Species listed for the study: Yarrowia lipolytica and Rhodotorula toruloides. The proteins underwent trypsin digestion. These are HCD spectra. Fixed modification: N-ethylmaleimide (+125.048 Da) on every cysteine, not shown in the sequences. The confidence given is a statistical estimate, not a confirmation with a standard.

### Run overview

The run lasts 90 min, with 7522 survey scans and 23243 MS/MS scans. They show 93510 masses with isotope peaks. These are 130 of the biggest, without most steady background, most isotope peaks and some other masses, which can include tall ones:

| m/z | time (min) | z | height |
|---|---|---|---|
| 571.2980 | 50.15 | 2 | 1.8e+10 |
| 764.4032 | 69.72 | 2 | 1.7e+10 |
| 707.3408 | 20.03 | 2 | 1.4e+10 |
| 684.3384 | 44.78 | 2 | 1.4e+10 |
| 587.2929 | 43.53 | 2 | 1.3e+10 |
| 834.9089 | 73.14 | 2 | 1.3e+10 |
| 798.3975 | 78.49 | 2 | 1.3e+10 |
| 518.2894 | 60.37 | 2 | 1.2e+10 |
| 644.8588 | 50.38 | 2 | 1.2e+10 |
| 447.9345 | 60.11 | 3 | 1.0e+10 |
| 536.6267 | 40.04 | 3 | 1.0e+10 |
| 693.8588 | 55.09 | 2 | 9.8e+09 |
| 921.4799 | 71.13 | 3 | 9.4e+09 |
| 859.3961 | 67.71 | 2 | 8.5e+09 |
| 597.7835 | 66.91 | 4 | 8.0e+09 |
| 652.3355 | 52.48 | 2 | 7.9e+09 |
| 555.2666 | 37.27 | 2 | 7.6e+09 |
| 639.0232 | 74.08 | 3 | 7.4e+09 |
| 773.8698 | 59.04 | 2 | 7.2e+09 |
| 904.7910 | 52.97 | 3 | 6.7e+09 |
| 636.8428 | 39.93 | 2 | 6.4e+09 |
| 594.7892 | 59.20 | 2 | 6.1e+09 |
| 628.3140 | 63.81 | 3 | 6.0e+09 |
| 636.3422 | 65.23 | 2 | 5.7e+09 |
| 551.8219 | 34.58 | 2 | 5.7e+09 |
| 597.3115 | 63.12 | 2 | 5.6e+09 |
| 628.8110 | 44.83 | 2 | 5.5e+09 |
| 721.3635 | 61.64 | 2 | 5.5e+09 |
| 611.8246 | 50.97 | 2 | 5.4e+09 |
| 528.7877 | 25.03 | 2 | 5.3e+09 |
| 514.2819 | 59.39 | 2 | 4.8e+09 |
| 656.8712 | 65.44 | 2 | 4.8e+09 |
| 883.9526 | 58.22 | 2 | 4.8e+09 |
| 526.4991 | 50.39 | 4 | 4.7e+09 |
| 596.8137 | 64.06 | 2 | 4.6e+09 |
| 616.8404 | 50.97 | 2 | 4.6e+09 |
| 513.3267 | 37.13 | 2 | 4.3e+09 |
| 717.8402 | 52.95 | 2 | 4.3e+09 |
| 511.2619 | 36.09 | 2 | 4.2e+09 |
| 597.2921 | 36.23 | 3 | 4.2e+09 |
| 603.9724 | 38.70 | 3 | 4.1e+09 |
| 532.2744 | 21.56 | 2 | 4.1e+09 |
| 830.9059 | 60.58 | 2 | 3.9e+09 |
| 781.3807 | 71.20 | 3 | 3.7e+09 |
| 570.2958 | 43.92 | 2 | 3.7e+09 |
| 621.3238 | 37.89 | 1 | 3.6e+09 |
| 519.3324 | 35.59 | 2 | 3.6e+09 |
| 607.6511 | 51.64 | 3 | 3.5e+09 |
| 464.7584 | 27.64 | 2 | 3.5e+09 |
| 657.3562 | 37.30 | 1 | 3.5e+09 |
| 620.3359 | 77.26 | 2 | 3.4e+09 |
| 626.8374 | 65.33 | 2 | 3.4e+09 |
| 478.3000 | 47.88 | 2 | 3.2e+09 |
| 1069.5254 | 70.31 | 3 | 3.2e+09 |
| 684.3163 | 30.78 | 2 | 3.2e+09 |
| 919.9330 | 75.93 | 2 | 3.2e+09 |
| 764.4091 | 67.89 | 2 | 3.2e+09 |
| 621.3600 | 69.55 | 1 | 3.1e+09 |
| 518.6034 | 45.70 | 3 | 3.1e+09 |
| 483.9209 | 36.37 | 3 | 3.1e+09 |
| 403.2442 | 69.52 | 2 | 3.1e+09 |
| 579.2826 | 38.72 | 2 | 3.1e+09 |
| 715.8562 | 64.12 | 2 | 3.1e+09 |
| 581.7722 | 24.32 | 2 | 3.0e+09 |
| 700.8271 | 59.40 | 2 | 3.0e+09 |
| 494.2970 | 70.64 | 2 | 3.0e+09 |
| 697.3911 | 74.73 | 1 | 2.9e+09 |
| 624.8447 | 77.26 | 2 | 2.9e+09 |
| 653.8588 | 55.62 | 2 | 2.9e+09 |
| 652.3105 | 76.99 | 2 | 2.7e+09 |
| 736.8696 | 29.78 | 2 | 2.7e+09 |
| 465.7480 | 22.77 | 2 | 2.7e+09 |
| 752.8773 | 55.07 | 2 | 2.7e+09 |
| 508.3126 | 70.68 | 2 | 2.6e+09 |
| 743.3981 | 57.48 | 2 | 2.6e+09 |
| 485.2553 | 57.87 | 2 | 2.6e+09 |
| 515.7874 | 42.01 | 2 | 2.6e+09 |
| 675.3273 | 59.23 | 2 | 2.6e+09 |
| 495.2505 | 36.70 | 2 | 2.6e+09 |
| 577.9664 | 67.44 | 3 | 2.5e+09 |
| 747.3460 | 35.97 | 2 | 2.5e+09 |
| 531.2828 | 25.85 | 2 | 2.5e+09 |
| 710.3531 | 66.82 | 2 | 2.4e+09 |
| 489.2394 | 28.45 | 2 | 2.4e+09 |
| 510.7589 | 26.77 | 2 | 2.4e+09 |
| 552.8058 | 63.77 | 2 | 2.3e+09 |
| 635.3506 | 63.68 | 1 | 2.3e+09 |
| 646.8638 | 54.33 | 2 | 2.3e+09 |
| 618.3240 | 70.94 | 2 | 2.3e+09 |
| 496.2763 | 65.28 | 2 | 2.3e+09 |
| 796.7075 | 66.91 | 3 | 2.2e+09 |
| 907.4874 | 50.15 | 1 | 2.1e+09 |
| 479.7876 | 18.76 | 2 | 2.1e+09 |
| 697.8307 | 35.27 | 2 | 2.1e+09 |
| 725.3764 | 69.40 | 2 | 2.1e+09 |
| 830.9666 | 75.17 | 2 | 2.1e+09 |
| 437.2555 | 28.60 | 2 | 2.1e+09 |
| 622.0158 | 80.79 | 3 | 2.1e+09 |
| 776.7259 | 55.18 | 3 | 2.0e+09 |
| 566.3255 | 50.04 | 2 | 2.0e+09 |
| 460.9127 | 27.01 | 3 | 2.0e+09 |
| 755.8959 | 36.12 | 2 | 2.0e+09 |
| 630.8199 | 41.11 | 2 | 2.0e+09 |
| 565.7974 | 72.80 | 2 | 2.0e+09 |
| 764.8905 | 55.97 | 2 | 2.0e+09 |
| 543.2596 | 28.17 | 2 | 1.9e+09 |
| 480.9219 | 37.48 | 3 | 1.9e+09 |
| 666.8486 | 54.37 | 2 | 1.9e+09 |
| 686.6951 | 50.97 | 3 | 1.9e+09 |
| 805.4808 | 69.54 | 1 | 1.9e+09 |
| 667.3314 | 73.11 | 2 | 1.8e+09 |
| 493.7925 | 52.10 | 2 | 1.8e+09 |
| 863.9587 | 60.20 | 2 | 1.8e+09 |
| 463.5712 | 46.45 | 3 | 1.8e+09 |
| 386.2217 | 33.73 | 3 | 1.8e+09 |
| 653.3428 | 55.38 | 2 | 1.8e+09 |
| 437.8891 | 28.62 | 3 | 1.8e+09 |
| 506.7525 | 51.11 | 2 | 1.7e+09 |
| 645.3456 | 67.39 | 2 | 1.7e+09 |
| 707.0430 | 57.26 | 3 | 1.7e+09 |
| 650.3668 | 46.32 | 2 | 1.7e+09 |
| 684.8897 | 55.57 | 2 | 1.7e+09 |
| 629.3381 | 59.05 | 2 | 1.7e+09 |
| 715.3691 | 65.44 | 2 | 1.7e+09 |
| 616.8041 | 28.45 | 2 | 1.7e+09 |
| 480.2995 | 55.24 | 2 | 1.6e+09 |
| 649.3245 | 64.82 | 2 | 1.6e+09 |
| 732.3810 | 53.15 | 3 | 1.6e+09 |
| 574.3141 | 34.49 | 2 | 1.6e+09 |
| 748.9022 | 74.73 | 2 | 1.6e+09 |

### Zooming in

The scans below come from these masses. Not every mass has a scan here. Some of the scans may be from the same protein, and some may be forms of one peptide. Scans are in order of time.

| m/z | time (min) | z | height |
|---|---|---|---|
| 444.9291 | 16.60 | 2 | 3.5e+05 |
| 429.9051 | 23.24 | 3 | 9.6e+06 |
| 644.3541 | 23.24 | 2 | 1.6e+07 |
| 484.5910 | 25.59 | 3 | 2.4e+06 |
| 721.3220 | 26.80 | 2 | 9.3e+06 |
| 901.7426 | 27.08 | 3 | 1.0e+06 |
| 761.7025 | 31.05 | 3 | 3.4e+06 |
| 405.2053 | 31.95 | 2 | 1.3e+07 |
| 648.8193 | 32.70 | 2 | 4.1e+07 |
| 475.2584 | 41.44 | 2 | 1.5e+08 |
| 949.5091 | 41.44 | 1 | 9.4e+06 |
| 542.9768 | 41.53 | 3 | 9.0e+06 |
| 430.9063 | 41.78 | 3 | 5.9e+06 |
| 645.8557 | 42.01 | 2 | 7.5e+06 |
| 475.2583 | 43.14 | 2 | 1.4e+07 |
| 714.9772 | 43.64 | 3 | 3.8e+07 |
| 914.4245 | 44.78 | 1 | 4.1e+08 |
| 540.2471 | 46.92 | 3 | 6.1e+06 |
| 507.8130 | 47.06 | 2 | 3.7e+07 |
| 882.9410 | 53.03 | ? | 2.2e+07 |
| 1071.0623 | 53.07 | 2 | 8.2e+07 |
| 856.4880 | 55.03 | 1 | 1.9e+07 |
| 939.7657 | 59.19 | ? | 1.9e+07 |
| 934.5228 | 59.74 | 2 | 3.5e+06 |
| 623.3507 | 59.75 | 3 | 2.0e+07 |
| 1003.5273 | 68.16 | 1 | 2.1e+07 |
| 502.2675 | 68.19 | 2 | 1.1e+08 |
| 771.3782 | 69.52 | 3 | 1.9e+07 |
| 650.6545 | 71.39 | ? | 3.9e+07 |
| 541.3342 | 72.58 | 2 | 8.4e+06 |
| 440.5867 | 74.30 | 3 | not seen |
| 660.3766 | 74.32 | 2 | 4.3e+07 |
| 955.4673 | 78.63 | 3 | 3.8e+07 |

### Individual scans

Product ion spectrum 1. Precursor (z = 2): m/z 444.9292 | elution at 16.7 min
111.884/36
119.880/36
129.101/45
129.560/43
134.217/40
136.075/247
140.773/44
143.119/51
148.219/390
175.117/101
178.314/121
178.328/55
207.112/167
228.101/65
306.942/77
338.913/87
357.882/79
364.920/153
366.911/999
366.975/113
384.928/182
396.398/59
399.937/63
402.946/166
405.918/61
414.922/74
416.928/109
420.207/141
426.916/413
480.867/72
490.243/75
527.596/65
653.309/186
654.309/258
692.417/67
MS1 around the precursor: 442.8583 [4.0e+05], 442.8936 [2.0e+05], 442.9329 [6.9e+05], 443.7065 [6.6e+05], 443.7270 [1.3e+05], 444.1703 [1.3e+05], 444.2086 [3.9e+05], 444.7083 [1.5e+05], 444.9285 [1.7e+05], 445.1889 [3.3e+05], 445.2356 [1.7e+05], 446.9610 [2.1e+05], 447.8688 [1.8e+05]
Ion assignments: no ion series assigned
Sequence: unknown

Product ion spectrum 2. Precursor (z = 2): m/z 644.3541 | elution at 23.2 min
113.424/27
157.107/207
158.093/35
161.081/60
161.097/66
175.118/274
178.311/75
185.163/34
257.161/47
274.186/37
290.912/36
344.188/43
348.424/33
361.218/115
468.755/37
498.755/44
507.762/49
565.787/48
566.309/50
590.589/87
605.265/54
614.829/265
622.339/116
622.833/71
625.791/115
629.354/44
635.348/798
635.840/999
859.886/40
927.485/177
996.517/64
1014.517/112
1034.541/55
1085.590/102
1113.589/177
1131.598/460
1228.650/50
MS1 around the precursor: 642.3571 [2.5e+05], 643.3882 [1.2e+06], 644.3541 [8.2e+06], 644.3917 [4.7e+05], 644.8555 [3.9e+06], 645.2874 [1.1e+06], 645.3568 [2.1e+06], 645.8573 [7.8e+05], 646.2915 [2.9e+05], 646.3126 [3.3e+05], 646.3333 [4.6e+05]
Ion assignments: 635.840 (precursor-NH3++), 635.348 (precursor-H2O++), 1131.598 (y11), 175.118 (y1), 157.107 (y1-H2O), 1113.589 (b11), 927.485 (b9), 361.218 (y3), 1014.517 (b10), 1085.590 (a11), 1034.541 (y10), 507.762 (b10++), 257.161 (y2-NH3), 498.755 (b10-H2O++), 344.188 (y3-NH3), 274.186 (y2), 158.093 (y1-NH3)
Sequence: RPGVVSTTESVR (probable, 90%)

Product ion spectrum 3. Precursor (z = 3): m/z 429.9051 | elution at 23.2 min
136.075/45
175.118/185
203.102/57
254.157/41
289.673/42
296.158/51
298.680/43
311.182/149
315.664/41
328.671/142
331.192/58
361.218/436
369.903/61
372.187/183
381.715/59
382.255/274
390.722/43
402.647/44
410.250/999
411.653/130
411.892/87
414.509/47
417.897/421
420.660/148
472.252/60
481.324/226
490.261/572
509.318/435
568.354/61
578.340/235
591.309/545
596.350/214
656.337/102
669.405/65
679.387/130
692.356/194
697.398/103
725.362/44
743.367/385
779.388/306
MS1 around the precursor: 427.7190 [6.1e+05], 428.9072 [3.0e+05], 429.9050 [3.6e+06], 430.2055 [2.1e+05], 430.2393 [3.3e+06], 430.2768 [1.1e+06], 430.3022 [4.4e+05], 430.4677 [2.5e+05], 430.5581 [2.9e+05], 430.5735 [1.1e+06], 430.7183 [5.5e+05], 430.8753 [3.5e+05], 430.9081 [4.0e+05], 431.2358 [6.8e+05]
Ion assignments: 410.250 (b4), 490.261 (y4), 591.309 (y5), 361.218 (y3), 509.318 (b5), 779.388 (y7), 382.255 (a4), 578.340 (b6-H2O), 481.324 (a5), 596.350 (b6), 692.356 (y6), 175.118 (y1), 311.182 (b3), 679.387 (b7-H2O), 697.398 (b7), 669.405 (a7), 568.354 (a6), 472.252 (y4-H2O), 203.102 (TT internal), 296.158 (y5++), 298.680 (b6++), 390.722 (b8-H2O++), 289.673 (b6-H2O++)
Sequence: RPGVVSTTESVR (secure, 99%)

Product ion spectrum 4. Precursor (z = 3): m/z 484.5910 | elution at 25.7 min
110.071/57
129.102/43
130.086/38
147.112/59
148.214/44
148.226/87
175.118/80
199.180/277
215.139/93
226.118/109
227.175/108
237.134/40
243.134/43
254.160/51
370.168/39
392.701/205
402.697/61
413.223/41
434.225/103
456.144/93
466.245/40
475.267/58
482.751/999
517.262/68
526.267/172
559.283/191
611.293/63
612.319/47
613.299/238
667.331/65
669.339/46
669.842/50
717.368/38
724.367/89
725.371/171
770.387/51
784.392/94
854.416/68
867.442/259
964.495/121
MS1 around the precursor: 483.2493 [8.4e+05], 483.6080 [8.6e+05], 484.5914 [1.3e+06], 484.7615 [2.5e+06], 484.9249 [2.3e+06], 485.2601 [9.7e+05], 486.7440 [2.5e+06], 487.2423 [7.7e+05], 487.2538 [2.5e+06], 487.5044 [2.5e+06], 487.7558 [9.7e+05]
Ion assignments: 482.751 (y9++), 199.180 (a2), 867.442 (y8), 613.299 (y12++), 526.267 (y10++), 964.495 (y9), 227.175 (b2), 434.225 (y8++), 175.118 (y1), 517.262 (y10-H2O++), 110.071 (imm. H), 770.387 (y7), 669.842 (y13++), 612.319 (y5), 413.223 (y3)
Sequence: LLSSSPPSAQATHR (secure, 99%)

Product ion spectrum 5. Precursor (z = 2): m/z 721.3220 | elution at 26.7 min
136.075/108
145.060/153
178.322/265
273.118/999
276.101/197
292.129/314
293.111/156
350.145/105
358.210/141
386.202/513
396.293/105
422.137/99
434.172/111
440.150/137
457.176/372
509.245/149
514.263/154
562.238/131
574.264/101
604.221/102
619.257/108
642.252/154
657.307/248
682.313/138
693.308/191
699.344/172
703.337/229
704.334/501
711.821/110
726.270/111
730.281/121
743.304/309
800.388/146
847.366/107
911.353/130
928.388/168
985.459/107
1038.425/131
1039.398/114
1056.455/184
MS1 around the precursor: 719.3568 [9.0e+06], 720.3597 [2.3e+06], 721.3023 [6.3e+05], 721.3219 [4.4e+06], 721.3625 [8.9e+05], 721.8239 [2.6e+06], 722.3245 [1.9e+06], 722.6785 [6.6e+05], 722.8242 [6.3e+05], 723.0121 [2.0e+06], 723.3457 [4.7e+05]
Ion assignments: no ion series assigned
Sequence: unidentified

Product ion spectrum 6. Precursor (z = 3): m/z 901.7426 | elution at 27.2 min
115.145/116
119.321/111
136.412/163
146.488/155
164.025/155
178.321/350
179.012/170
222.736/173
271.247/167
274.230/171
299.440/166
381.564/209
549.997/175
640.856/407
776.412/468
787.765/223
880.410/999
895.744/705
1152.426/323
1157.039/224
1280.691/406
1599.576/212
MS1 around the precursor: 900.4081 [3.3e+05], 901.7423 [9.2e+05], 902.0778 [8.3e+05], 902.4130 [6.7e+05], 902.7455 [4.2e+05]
Ion assignments: 880.410 (precursor-CH4SO+++), 895.744 (precursor-H2O+++), 776.412 (y15++), 640.856 (y12++), 1280.691 (y12), 1152.426 (b11), 1157.039 (y22++)
Sequence: DSSTSM[+15.9949]DSHSTPSSPGEASQRPPLTK (uncertain, 60%)

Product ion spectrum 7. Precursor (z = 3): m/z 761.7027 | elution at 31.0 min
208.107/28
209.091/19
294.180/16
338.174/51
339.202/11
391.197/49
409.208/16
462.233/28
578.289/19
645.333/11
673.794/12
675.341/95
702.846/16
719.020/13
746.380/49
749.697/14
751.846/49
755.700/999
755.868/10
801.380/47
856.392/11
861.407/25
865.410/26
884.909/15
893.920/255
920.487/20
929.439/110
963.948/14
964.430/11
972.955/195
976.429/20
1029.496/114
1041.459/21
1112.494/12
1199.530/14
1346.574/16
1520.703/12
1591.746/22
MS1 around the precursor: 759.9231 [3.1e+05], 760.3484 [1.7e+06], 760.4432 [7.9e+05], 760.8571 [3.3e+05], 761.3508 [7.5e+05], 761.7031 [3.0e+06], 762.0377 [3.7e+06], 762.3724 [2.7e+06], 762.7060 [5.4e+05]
Ion assignments: 755.700 (precursor-H2O+++), 893.920 (y18++), 972.955 (y20++), 1029.496 (y21++), 929.439 (y19++), 675.341 (y7), 338.174 (y7++), 746.380 (y8), 751.846 (y15++), 801.380 (y16++), 208.107 (b2-H2O), 865.410 (y17++), 861.407 (y9), 1591.746 (b16-NH3), 920.487 (b9-NH3), 976.429 (y10), 209.091 (b2-NH3), 578.289 (y6), 1346.574 (y14), 702.846 (b14-H2O++), 409.208 (b4-NH3), 884.909 (y18-H2O++), 963.948 (y20-H2O++), 719.020 (y22+++), 673.794 (y14++), 1520.703 (b15-NH3), 339.202 (b3), 645.333 (b13-H2O++)
Sequence: QPISAGQVRPASDDDAPSGTGTR (secure, 99%)

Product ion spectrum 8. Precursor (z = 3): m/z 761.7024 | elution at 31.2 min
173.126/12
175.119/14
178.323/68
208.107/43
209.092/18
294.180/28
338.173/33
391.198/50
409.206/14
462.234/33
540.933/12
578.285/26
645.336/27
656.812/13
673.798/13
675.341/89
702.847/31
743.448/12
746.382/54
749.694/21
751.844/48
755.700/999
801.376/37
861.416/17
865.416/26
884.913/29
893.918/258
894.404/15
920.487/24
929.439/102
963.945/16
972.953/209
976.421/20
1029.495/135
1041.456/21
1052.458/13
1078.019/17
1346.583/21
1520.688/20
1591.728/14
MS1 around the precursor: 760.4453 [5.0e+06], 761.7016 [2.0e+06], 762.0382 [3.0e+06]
The same precursor as scan 7 and at about the same time. Shared peaks include that scan's y14++, y15++, y16++, y17++, y18++, y19++, y20++ and y21++.
Ion assignments: 755.700 (precursor-H2O+++), 893.918 (y18++), 972.953 (y20++), 1029.495 (y21++), 929.439 (y19++), 675.341 (y7), 746.382 (y8), 751.844 (y15++), 208.107 (b2-H2O), 801.376 (y16++), 338.173 (y7++), 702.847 (b14-H2O++), 884.913 (y18-H2O++), 645.336 (b13-H2O++), 865.416 (y17++), 578.285 (y6), 920.487 (b9-NH3), 1346.583 (y14), 976.421 (y10), 1520.688 (b15-NH3), 209.092 (b2-NH3), 1078.019 (y22++), 861.416 (y9), 963.945 (y20-H2O++), 175.119 (y1), 1591.728 (b16-NH3), 409.206 (b4-NH3), 673.798 (y14++)
Sequence: QPISAGQVRPASDDDAPSGTGTR (secure, 99%)

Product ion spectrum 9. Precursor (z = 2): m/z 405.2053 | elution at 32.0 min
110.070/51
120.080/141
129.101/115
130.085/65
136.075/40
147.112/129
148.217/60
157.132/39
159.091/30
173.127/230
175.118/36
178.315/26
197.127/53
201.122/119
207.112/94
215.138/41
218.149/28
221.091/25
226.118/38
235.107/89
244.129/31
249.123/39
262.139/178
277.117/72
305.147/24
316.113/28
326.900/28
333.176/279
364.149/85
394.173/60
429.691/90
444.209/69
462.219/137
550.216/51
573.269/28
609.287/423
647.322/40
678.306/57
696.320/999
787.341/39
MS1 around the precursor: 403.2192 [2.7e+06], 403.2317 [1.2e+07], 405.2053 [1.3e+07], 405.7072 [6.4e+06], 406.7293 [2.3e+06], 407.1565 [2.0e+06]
Ion assignments: 696.320 (y6), 609.287 (y5), 333.176 (y3), 173.127 (a2), 262.139 (y2), 120.080 (imm. F), 462.219 (y4), 147.112 (y1), 201.122 (b2), 129.101 (y1-H2O), 207.112 (SF-CO internal), 235.107 (SF internal), 364.149 (SFE internal), 277.117 (FE internal), 444.209 (y4-H2O), 130.085 (y1-NH3), 678.306 (y6-H2O), 249.123 (FE-CO internal), 244.129 (y2-H2O), 316.113 (EAD internal), 305.147 (y5++)
Sequence: ISFEADK (secure, 99%)

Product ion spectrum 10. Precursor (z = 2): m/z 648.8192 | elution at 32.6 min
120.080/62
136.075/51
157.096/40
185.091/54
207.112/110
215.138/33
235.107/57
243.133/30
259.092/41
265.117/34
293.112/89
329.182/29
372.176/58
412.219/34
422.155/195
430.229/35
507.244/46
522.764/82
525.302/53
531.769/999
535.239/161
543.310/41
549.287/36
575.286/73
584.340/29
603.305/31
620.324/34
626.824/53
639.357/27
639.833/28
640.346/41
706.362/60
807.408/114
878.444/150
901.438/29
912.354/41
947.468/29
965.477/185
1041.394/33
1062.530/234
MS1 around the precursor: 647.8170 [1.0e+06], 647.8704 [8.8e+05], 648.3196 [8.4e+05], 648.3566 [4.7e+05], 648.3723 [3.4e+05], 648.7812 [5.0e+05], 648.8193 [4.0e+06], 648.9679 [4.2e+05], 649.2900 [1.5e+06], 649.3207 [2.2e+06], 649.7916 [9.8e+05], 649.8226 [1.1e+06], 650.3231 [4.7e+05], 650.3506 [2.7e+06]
Ion assignments: 531.769 (y10++), 1062.530 (y10), 965.477 (y9), 878.444 (y8), 807.408 (y7), 207.112 (a2), 522.764 (y10-H2O++), 575.286 (y11++), 120.080 (imm. F), 706.362 (y6), 235.107 (b2), 185.091 (SP internal), 259.092 (EE internal), 157.096 (SP-CO internal), 947.468 (y9-H2O)
Sequence: FSPSATTTVEEK (secure, 99%)

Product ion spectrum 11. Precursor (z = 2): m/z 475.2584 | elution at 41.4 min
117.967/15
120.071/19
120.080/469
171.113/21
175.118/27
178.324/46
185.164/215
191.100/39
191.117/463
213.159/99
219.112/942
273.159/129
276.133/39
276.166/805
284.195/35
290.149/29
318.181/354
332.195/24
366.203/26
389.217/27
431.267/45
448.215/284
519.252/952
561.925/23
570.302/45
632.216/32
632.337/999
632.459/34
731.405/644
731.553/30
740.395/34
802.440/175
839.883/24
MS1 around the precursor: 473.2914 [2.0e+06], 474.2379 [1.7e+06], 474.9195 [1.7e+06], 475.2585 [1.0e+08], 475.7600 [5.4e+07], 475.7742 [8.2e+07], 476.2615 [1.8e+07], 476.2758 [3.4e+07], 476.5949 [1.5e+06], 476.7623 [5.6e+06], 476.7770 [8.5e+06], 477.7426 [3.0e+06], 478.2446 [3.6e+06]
Ion assignments: 632.337 (y6), 519.252 (y5), 219.112 (b2), 276.166 (y2), 731.405 (y7), 120.080 (imm. F), 191.117 (a2), 318.181 (b3), 448.215 (y4), 185.164 (VI-CO internal), 802.440 (y8), 213.159 (VI internal), 431.267 (b4), 284.195 (AVI internal), 175.118 (y1), 366.203 (y7++), 171.113 (AV internal)
Sequence: FAVIAGDTR (secure, 99%)

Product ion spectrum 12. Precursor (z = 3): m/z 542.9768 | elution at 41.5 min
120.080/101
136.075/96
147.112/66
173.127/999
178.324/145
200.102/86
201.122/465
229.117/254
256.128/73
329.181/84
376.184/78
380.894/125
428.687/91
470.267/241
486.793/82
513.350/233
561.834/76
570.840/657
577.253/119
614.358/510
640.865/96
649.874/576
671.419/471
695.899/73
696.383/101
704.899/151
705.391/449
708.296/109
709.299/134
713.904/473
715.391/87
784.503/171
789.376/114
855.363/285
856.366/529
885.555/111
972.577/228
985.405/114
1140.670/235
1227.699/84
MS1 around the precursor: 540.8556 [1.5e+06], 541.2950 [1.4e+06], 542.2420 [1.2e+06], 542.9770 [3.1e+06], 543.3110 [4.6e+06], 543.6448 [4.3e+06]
Ion assignments: 173.127 (a2), 570.840 (y11++), 649.874 (y13++), 614.358 (y12++), 713.904 (y14++), 671.419 (y6), 201.122 (b2), 705.391 (y14-NH3++), 1140.670 (y11), 513.350 (y4), 972.577 (y9), 784.503 (y7), 704.899 (y14-H2O++), 885.555 (y8), 640.865 (y13-H2O++), 200.102 (QA internal), 1227.699 (y12), 329.181 (b3), 486.793 (y9++), 561.834 (y11-H2O++), 256.128 (ASP internal), 147.112 (y1)
Sequence: SLQASPASTIGTPIRK (secure, 99%)

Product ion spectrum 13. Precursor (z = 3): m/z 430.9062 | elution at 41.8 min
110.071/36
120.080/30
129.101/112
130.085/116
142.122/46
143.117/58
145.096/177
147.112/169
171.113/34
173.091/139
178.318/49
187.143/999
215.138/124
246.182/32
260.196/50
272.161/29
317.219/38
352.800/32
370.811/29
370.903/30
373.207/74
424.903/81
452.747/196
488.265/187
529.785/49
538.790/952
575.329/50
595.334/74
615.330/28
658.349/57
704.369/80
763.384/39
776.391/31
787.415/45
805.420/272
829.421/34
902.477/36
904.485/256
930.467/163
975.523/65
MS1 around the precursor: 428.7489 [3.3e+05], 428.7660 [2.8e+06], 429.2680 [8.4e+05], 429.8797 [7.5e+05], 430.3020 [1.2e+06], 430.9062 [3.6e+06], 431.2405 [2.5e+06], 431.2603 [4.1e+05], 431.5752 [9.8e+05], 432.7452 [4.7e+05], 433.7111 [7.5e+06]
Ion assignments: 187.143 (a2), 538.790 (y9++), 805.420 (y6), 904.485 (y7), 452.747 (y7++), 488.265 (y8++), 145.096 (TA-CO internal), 147.112 (y1), 173.091 (TA internal), 215.138 (b2), 130.085 (y1-NH3), 129.101 (y1-H2O), 424.903 (precursor-H2O+++), 595.334 (y10++), 373.207 (y3), 975.523 (y8), 143.117 (AV-CO internal), 658.349 (y5), 529.785 (y9-H2O++), 787.415 (y6-H2O), 171.113 (AV internal), 120.080 (imm. F), 272.161 (TAV internal)
Sequence: TITAVFREPEK (secure, 99%)

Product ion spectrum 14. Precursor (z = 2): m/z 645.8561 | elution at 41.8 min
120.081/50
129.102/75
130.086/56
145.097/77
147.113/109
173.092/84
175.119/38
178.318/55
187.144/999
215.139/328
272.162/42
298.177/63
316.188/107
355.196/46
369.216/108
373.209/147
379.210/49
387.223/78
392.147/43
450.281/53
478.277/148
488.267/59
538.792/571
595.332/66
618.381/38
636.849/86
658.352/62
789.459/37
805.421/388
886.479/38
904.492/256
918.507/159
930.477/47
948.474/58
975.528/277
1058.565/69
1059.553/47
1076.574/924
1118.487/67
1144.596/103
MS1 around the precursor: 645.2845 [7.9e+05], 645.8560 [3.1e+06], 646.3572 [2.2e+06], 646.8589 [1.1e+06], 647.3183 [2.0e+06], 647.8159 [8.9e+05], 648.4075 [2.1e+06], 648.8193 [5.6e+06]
The same neutral mass as scan 13, in a different charge state and at about the same time. Shared peaks include that scan's y3, y5, y6, y7, y8, y8++, y9++ and y10++.
Ion assignments: 187.144 (a2), 1076.574 (y9), 538.792 (y9++), 805.421 (y6), 215.139 (b2), 975.528 (y8), 904.492 (y7), 918.507 (b8), 373.209 (y3), 147.113 (y1), 369.216 (b4-H2O), 316.188 (b3), 1144.596 (b10), 636.849 (precursor-H2O++), 173.092 (TA internal), 387.223 (b4), 145.097 (TA-CO internal), 129.102 (y1-H2O), 1058.565 (y9-H2O), 595.332 (y10++), 298.177 (b3-H2O), 658.352 (y5), 488.267 (y8++), 130.086 (y1-NH3), 120.081 (imm. F), 1059.553 (y9-NH3), 355.196 (y3-H2O), 272.162 (TAV internal), 886.479 (y7-H2O), 789.459 (b7)
Sequence: TITAVFREPEK (secure, 99%)

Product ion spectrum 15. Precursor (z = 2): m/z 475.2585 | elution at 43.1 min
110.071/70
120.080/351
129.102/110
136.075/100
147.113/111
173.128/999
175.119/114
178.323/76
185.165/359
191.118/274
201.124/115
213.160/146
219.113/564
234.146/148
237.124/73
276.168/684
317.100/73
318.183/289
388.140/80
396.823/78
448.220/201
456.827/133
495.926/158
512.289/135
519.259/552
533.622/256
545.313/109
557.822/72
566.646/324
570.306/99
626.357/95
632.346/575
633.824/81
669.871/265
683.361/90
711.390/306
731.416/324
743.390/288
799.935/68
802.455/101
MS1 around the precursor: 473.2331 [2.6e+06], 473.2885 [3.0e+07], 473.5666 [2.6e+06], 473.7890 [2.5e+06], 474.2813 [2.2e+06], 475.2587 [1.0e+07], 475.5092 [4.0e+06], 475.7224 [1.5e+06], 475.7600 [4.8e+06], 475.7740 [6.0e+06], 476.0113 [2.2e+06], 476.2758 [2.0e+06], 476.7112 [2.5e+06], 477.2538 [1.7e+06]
Same precursor as scan 11, but 2 min later. The peaks in common include scan 11's b3, y1, y2, y4, y5, y6, y7 and y8.
Ion assignments: 276.168 (y2), 632.346 (y6), 219.113 (b2), 519.259 (y5), 185.165 (VI-CO internal), 120.080 (imm. F), 731.416 (y7), 318.183 (b3), 191.118 (a2), 448.220 (y4), 213.160 (VI internal), 175.119 (y1), 802.455 (y8)
Sequence: FAVIAGDTR (secure, 99%)

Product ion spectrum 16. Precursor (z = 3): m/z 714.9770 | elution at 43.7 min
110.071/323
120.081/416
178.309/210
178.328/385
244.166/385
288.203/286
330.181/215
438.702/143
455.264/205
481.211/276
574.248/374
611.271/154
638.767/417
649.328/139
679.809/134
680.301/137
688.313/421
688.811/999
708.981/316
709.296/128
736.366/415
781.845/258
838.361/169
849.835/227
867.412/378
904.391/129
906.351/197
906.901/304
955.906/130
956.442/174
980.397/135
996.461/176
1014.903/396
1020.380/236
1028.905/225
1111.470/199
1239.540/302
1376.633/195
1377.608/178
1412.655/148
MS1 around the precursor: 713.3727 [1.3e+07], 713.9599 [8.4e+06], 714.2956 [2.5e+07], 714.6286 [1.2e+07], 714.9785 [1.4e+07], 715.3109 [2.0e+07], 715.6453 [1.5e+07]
Ion assignments: 688.811 (y12++), 638.767 (b12++), 736.366 (y6), 867.412 (y7), 574.248 (b11++), 110.071 (imm. H), 708.981 (precursor-H2O+++), 906.901 (y16++), 1239.540 (y11), 288.203 (y2), 481.211 (b9++), 1111.470 (y9), 996.461 (y8), 838.361 (y15++), 611.271 (y11-H2O++), 649.328 (y5), 680.301 (y12-NH3++), 904.391 (b8), 709.296 (precursor-NH3+++)
Sequence: SNEHALDHGADEMSMTELR (secure, 99%)

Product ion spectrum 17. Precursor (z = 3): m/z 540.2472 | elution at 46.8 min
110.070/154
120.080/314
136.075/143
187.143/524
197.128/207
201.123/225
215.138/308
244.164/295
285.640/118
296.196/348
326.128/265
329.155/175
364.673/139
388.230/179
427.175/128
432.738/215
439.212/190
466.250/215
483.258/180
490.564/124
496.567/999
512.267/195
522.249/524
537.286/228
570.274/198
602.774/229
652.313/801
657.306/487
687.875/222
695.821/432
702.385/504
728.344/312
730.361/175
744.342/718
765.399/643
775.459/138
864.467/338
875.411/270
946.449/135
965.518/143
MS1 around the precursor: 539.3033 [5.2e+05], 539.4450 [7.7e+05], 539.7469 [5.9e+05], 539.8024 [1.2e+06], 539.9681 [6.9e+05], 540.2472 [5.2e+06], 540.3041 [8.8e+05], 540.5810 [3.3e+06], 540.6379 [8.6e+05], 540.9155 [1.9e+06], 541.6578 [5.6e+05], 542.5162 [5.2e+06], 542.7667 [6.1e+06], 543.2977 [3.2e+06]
Ion assignments: 496.567 (y15+++), 652.313 (y13++), 744.342 (y15++), 657.306 (y7), 695.821 (y14++), 120.080 (imm. F), 728.344 (y8), 875.411 (y9), 602.774 (y12++), 570.274 (y6), 329.155 (y7++), 110.070 (imm. H), 364.673 (y8++), 946.449 (y10), 285.640 (y6++)
Sequence: MPSVEEAFASGGHGSR (secure, 99%)

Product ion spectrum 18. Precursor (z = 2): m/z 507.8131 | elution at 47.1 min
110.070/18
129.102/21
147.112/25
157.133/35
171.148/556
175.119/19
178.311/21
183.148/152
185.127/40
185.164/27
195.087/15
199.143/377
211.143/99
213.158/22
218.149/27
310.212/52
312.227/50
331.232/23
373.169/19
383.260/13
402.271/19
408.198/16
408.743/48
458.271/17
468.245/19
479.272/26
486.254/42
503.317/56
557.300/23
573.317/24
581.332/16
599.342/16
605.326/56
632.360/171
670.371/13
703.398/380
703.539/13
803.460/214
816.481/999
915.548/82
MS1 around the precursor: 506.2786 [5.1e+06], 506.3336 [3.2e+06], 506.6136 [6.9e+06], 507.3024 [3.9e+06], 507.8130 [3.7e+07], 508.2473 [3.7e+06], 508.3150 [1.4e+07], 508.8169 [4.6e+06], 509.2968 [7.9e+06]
Ion assignments: 816.481 (y8), 171.148 (a2), 703.398 (y7), 199.143 (b2), 632.360 (y6), 915.548 (y9), 503.317 (y5), 312.227 (b3), 408.743 (y8++), 185.127 (LA internal), 157.133 (LA-CO internal), 218.149 (y2), 185.164 (VL-CO internal), 147.112 (y1), 331.232 (y3), 213.158 (VL internal), 129.102 (y1-H2O), 402.271 (y4), 373.169 (AETA internal), 383.260 (b4)
Sequence: VVLAETALAK (secure, 99%)

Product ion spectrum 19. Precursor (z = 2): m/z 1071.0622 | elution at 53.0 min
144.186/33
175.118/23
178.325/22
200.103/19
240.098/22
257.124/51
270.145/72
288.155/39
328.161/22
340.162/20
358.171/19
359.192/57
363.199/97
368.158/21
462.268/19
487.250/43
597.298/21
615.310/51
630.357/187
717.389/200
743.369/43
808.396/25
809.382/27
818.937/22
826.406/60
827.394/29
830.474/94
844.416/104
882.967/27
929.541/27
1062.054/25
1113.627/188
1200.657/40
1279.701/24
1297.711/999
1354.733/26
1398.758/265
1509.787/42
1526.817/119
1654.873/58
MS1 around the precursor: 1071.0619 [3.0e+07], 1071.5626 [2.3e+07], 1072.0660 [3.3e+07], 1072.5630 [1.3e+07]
Ion assignments: 1297.711 (y13), 1398.758 (y14), 717.389 (y7), 1113.627 (y11), 630.357 (y6), 1526.817 (y15), 844.416 (b8), 363.199 (y3), 830.474 (y8), 270.145 (b3-H2O), 826.406 (b8-H2O), 1654.873 (y16), 359.192 (b4), 615.310 (b6), 257.124 (QQ internal), 487.250 (b5), 743.369 (b7), 1509.787 (y15-NH3), 1200.657 (y12), 288.155 (b3), 827.394 (b8-NH3), 929.541 (y9), 882.967 (y17-H2O++), 1062.054 (precursor-H2O++), 1279.701 (y13-H2O), 175.118 (y1), 818.937 (y16-H2O++), 328.161 (AQQ internal), 597.298 (b6-H2O), 340.162 (QQT-H2O internal), 358.171 (QQT internal), 462.268 (y4), 200.103 (AQ internal)
Sequence: SSLAQQQTPSPSVISPAVSTR (secure, 99%)

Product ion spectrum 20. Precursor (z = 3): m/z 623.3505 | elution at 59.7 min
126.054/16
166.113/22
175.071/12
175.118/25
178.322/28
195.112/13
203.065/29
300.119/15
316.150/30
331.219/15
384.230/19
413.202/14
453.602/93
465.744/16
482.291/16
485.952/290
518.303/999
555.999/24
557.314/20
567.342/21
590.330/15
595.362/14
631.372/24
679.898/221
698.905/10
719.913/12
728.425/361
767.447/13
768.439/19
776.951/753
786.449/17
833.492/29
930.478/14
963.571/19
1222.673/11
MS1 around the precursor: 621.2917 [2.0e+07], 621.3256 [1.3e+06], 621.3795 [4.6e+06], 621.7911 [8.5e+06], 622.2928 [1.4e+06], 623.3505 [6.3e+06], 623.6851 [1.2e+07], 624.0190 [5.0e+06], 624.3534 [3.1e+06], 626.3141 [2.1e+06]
Ion assignments: 518.303 (y14+++), 776.951 (y14++), 728.425 (y13++), 679.898 (y12++), 316.150 (b3), 833.492 (y15++), 203.065 (b2), 175.118 (y1), 631.372 (y11++), 555.999 (y15+++), 166.113 (y2++), 567.342 (y10++), 557.314 (y4), 768.439 (y14-NH3++), 384.230 (y6++), 963.571 (y8), 482.291 (y8++), 590.330 (PPPQAV internal), 331.219 (y2), 413.202 (b4), 195.112 (PP internal), 767.447 (y6), 175.071 (a2), 719.913 (y13-NH3++)
Sequence: SDIPPPQAVPVPLPERR (secure, 99%)

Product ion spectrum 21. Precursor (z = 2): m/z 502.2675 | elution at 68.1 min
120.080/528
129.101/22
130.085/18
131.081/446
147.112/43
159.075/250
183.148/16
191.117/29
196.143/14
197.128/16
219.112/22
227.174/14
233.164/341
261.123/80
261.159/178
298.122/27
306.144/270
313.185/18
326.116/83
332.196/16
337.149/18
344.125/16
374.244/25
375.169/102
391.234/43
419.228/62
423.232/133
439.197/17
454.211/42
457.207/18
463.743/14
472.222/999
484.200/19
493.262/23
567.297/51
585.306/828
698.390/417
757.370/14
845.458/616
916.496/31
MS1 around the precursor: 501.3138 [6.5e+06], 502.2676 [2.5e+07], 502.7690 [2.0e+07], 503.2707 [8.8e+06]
Ion assignments: 472.222 (y3), 585.306 (y4), 845.458 (y6), 120.080 (imm. F), 131.081 (a2), 698.390 (y5), 233.164 (FI-CO internal), 306.144 (b3), 159.075 (b2), 261.159 (FI internal), 423.232 (y6++), 375.169 (y2), 326.116 (PC internal), 419.228 (b4), 567.297 (y4-H2O), 391.234 (a4), 147.112 (y1), 454.211 (y3-H2O), 916.496 (y7), 191.117 (AF-CO internal), 298.122 (PC-CO internal), 374.244 (FIL internal), 493.262 (precursor-H2O++), 129.101 (y1-H2O), 219.112 (AF internal), 130.085 (y1-NH3), 439.197 (LPC internal), 332.196 (AFI internal), 227.174 (IL internal)
Sequence: SAFILPCK (secure, 99%)

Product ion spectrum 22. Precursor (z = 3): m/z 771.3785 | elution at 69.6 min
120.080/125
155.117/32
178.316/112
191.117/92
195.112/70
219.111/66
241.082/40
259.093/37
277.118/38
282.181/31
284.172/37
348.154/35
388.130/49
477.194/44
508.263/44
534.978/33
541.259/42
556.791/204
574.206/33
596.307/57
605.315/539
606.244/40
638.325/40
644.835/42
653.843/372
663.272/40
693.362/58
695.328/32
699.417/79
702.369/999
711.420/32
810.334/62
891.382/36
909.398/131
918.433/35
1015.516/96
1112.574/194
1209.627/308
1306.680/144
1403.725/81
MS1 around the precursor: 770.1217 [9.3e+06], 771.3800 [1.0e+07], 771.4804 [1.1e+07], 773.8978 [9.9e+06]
Ion assignments: 702.369 (y12++), 605.315 (y10++), 653.843 (y11++), 1209.627 (y10), 556.791 (y9++), 1112.574 (y9), 1306.680 (y11), 909.398 (b8), 120.080 (imm. F), 1015.516 (y8), 191.117 (a2), 1403.725 (y12), 195.112 (PP internal), 219.111 (b2), 810.334 (b7), 693.362 (y12-H2O++), 596.307 (y10-H2O++), 508.263 (y8++), 477.194 (b4), 644.835 (y11-H2O++), 241.082 (EE-H2O internal), 606.244 (b5), 277.118 (FE internal), 259.093 (EE internal), 284.172 (y2), 891.382 (b8-H2O), 348.154 (b3)
Sequence: AFEEEFGVPPPPPLTQEYHK (secure, 99%)

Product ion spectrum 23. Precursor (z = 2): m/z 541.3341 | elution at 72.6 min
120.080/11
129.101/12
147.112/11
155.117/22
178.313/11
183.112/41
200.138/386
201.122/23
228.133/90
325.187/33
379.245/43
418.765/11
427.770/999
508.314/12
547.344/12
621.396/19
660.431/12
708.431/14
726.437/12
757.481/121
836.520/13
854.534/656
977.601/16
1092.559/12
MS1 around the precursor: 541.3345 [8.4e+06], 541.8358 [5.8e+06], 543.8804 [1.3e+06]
Ion assignments: 427.770 (y8++), 854.534 (y8), 200.138 (a2), 757.481 (y7), 228.133 (b2), 379.245 (y7++), 183.112 (LS-H2O internal), 325.187 (b3), 201.122 (LS internal), 621.396 (PPLSIL internal), 836.520 (y8-H2O), 508.314 (PPLSI internal), 547.344 (y5), 660.431 (y6), 129.101 (y1-H2O), 147.112 (y1), 418.765 (y8-H2O++)
Sequence: NLPPLSILSK (secure, 99%)

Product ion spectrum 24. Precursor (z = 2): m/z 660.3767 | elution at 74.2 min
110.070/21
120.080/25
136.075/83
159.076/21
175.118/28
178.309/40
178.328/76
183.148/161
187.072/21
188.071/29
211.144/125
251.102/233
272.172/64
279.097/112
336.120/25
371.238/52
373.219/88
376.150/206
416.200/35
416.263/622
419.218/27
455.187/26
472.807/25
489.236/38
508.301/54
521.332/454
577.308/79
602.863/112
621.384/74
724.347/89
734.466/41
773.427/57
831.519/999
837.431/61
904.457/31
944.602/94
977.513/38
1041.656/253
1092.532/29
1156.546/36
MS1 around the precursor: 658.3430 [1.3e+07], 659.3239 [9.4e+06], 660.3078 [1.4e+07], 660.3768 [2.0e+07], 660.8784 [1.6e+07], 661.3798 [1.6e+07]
Ion assignments: 831.519 (y7), 416.263 (y7++), 521.332 (y9++), 1041.656 (y9), 251.102 (a2), 376.150 (b3), 183.148 (PL-CO internal), 211.144 (PL internal), 279.097 (b2), 602.863 (y10++), 944.602 (y8), 136.075 (imm. Y), 621.384 (y5), 272.172 (y2), 508.301 (y4), 371.238 (y3), 734.466 (y6), 489.236 (b4), 175.118 (y1), 472.807 (y8++), 110.070 (imm. H)
Sequence: DYPLPLLHVPR (secure, 99%)
Probably co-isolated: YDGFLM[+15.9949]GFPTR, charge 2, m/z 660.31; its peaks: 336.120 (b3), 373.219 (y3), 577.308 (y5), 724.347 (y6), 837.431 (y7), 1156.546 (y10)

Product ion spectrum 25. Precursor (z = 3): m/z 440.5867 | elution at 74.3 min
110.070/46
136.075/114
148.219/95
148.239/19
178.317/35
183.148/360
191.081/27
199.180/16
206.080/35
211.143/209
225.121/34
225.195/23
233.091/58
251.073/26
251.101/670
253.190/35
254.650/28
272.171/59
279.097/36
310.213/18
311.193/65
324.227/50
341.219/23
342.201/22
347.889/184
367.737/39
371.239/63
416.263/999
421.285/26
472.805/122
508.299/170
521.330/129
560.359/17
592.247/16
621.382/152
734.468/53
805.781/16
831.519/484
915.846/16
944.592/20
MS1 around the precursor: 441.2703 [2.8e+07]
The same neutral mass as scan 24, at another charge and at about the same time. Recurring here: that scan's y4, y5, y6, y7, y7++, y8, y8++ and y9++.
Ion assignments: 416.263 (y7++), 251.101 (a2), 831.519 (y7), 183.148 (PL-CO internal), 211.143 (PL internal), 347.889 (y9+++), 508.299 (y4), 621.382 (y5), 521.330 (y9++), 472.805 (y8++), 136.075 (imm. Y), 311.193 (y5++), 371.239 (y3), 272.171 (y2), 734.468 (y6), 324.227 (LPL internal), 110.070 (imm. H), 367.737 (y6++), 279.097 (b2), 254.650 (y4++), 944.592 (y8)
Sequence: DYPLPLLHVPR (secure, 99%)

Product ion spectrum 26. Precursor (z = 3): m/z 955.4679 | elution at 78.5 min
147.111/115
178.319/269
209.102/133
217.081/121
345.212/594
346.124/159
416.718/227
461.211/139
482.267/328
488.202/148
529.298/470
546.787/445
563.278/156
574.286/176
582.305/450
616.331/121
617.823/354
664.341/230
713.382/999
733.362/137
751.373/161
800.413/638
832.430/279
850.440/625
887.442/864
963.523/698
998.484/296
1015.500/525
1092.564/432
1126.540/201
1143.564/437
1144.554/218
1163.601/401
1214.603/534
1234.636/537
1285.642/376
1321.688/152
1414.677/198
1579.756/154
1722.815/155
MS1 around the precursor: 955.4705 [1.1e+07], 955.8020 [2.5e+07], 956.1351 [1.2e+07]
Ion assignments: 713.382 (y7), 887.442 (y9), 963.523 (b9), 800.413 (y8), 850.440 (b8), 345.212 (y3), 1234.636 (b12), 1214.603 (y12), 1015.500 (y10), 529.298 (y5), 582.305 (b11++), 546.787 (b10++), 1143.564 (y11), 1092.564 (b10), 1163.601 (b11), 1285.642 (y13), 617.823 (b12++), 482.267 (b9++), 998.484 (y10-NH3), 832.430 (b8-H2O), 664.341 (b6), 416.718 (b8-H2O++), 1126.540 (y11-NH3), 1414.677 (y14), 751.373 (b7), 346.124 (SEE internal), 563.278 (y11-H2O++), 1579.756 (b15), 733.362 (b7-H2O), 209.102 (b2), 217.081 (ES internal), 616.331 (y6), 147.111 (y1)
Sequence: HAVNLESVIEAASEEAAQQSSPSPSPTK (secure, 99%)

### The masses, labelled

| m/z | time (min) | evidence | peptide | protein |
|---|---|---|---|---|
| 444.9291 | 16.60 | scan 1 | no label | - |
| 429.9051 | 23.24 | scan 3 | RPGVVSTTESVR | Large ribosomal subunit protein mL43 (A0A0K3CSD2) |
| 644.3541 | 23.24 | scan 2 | RPGVVSTTESVR | Large ribosomal subunit protein mL43 (A0A0K3CSD2) |
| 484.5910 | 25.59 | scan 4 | LLSSSPPSAQATHR | BY PROTMAP: gi|472581993|gb|EMS19701.1| putative regulator of cell polarity [Rhodosporidium toruloides NP11] gi|647395042|emb|CDR36278.1| RHTO0S01e18140g1_1 [Rhodosporidium toruloides] (A0A0K3C7X9) |
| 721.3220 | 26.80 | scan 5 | no label | - |
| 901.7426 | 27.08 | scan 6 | DSSTSM[+15.9949]DSHSTPSSPGEASQRPPLTK (uncertain) | BY PROTMAP: gi|472581993|gb|EMS19701.1| putative regulator of cell polarity [Rhodosporidium toruloides NP11] gi|647395042|emb|CDR36278.1| RHTO0S01e18140g1_1 [Rhodosporidium toruloides] (A0A0K3C7X9), if the peptide is right |
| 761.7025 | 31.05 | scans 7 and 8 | QPISAGQVRPASDDDAPSGTGTR | BY PROTMAP: gi|472585778|gb|EMS23329.1| zinc finger, C2H3-type domain containing protein [Rhodosporidium toruloides NP11] gi|647400534|emb|CDR46093.1| RHTO0S12e00254g1_1 [Rhodosporidium toruloides] (A0A0K3CUD5) |
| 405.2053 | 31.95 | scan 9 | ISFEADK | Golgi-body localization protein domain-domain containing protein (A0A0K3CTQ6) |
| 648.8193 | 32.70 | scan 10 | FSPSATTTVEEK | Golgi-body localization protein domain-domain containing protein (A0A0K3CTQ6) |
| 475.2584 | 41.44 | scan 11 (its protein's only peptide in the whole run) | FAVIAGDTR | 20S proteasome subunit beta 6 (A0A2S9ZXZ9) (rests on one peptide) |
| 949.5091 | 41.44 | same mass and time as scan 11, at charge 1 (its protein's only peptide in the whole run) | FAVIAGDTR | 20S proteasome subunit beta 6 (A0A2S9ZXZ9) (rests on one peptide) |
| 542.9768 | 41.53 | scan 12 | SLQASPASTIGTPIRK | Proteophosphoglycan ppg4 (A0A2T0AGF6) |
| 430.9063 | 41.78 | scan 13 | TITAVFREPEK | Golgi-body localization protein domain-domain containing protein (A0A0K3CTQ6) |
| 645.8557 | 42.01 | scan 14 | TITAVFREPEK | Golgi-body localization protein domain-domain containing protein (A0A0K3CTQ6) |
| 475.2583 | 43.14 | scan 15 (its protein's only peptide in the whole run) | FAVIAGDTR | 20S proteasome subunit beta 6 (A0A2S9ZXZ9) (rests on one peptide) |
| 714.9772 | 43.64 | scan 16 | SNEHALDHGADEMSMTELR | BY PROTMAP: gi|472581993|gb|EMS19701.1| putative regulator of cell polarity [Rhodosporidium toruloides NP11] gi|647395042|emb|CDR36278.1| RHTO0S01e18140g1_1 [Rhodosporidium toruloides] (A0A0K3C7X9) |
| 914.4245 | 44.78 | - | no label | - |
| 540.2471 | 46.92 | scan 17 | MPSVEEAFASGGHGSR | BY PROTMAP: gi|472585778|gb|EMS23329.1| zinc finger, C2H3-type domain containing protein [Rhodosporidium toruloides NP11] gi|647400534|emb|CDR46093.1| RHTO0S12e00254g1_1 [Rhodosporidium toruloides] (A0A0K3CUD5) |
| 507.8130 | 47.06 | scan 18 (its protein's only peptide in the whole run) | VVLAETALAK | Superkiller protein 3 (A0A2T0A0J2) (rests on one peptide) |
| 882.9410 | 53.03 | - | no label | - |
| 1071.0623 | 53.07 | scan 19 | SSLAQQQTPSPSVISPAVSTR | Proteophosphoglycan ppg4 (A0A2T0AGF6) |
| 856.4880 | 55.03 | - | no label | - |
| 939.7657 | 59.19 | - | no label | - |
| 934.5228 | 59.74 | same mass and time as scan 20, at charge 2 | SDIPPPQAVPVPLPERR | BY PROTMAP: gi|472581993|gb|EMS19701.1| putative regulator of cell polarity [Rhodosporidium toruloides NP11] gi|647395042|emb|CDR36278.1| RHTO0S01e18140g1_1 [Rhodosporidium toruloides] (A0A0K3C7X9) |
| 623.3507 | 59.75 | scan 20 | SDIPPPQAVPVPLPERR | BY PROTMAP: gi|472581993|gb|EMS19701.1| putative regulator of cell polarity [Rhodosporidium toruloides NP11] gi|647395042|emb|CDR36278.1| RHTO0S01e18140g1_1 [Rhodosporidium toruloides] (A0A0K3C7X9) |
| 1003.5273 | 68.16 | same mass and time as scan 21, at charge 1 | SAFILPCK | Large ribosomal subunit protein mL43 (A0A0K3CSD2) |
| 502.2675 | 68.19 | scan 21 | SAFILPCK | Large ribosomal subunit protein mL43 (A0A0K3CSD2) |
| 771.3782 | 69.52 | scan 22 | AFEEEFGVPPPPPLTQEYHK | Golgi-body localization protein domain-domain containing protein (A0A0K3CTQ6) |
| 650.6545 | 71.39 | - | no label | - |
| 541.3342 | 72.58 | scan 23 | NLPPLSILSK | Large ribosomal subunit protein mL43 (A0A0K3CSD2) |
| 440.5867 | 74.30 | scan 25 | DYPLPLLHVPR | Golgi-body localization protein domain-domain containing protein (A0A0K3CTQ6) |
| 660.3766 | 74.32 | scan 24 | DYPLPLLHVPR | Golgi-body localization protein domain-domain containing protein (A0A0K3CTQ6) |
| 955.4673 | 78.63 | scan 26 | HAVNLESVIEAASEEAAQQSSPSPSPTK | Proteophosphoglycan ppg4 (A0A2T0AGF6) |

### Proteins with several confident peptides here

- Scans 2, 3, 21 and 23: 3 peptides of Large ribosomal subunit protein mL43 (FGENESH: predicted gene_17.149, A0A0K3CSD2). These scans cover residues 23-30, 95-104 and 121-132 of its 146 residues.
- Scans 4, 16 and 20: 3 peptides of BY PROTMAP: gi|472581993|gb|EMS19701.1| putative regulator of cell polarity [Rhodosporidium toruloides NP11] gi|647395042|emb|CDR36278.1| RHTO0S01e18140g1_1 [Rhodosporidium toruloides] (FGENESH: predicted gene_1.819, A0A0K3C7X9). These scans cover residues 89-107, 621-637 and 1001-1014 of its 1088 residues. Scan 6 may belong here too.
- Scans 7, 8 and 17: 2 peptides of BY PROTMAP: gi|472585778|gb|EMS23329.1| zinc finger, C2H3-type domain containing protein [Rhodosporidium toruloides NP11] gi|647400534|emb|CDR46093.1| RHTO0S12e00254g1_1 [Rhodosporidium toruloides] (FGENESH: predicted gene_14.262, A0A0K3CUD5). These scans cover residues 389-404 and 492-514 of its 786 residues.
- Scans 9, 10, 13, 14, 22, 24 and 25: 5 peptides of Golgi-body localization protein domain-domain containing protein (FGENESH: predicted gene_14.17, A0A0K3CTQ6). These scans cover residues 727-746, 1085-1096, 1548-1558, 2048-2058 and 2561-2567 of its 3253 residues.
- Scans 12, 19 and 26: 3 peptides of Proteophosphoglycan ppg4 (AAT19DRAFT_12505, A0A2T0AGF6). These scans cover residues 502-529, 650-665 and 703-723 of its 1431 residues.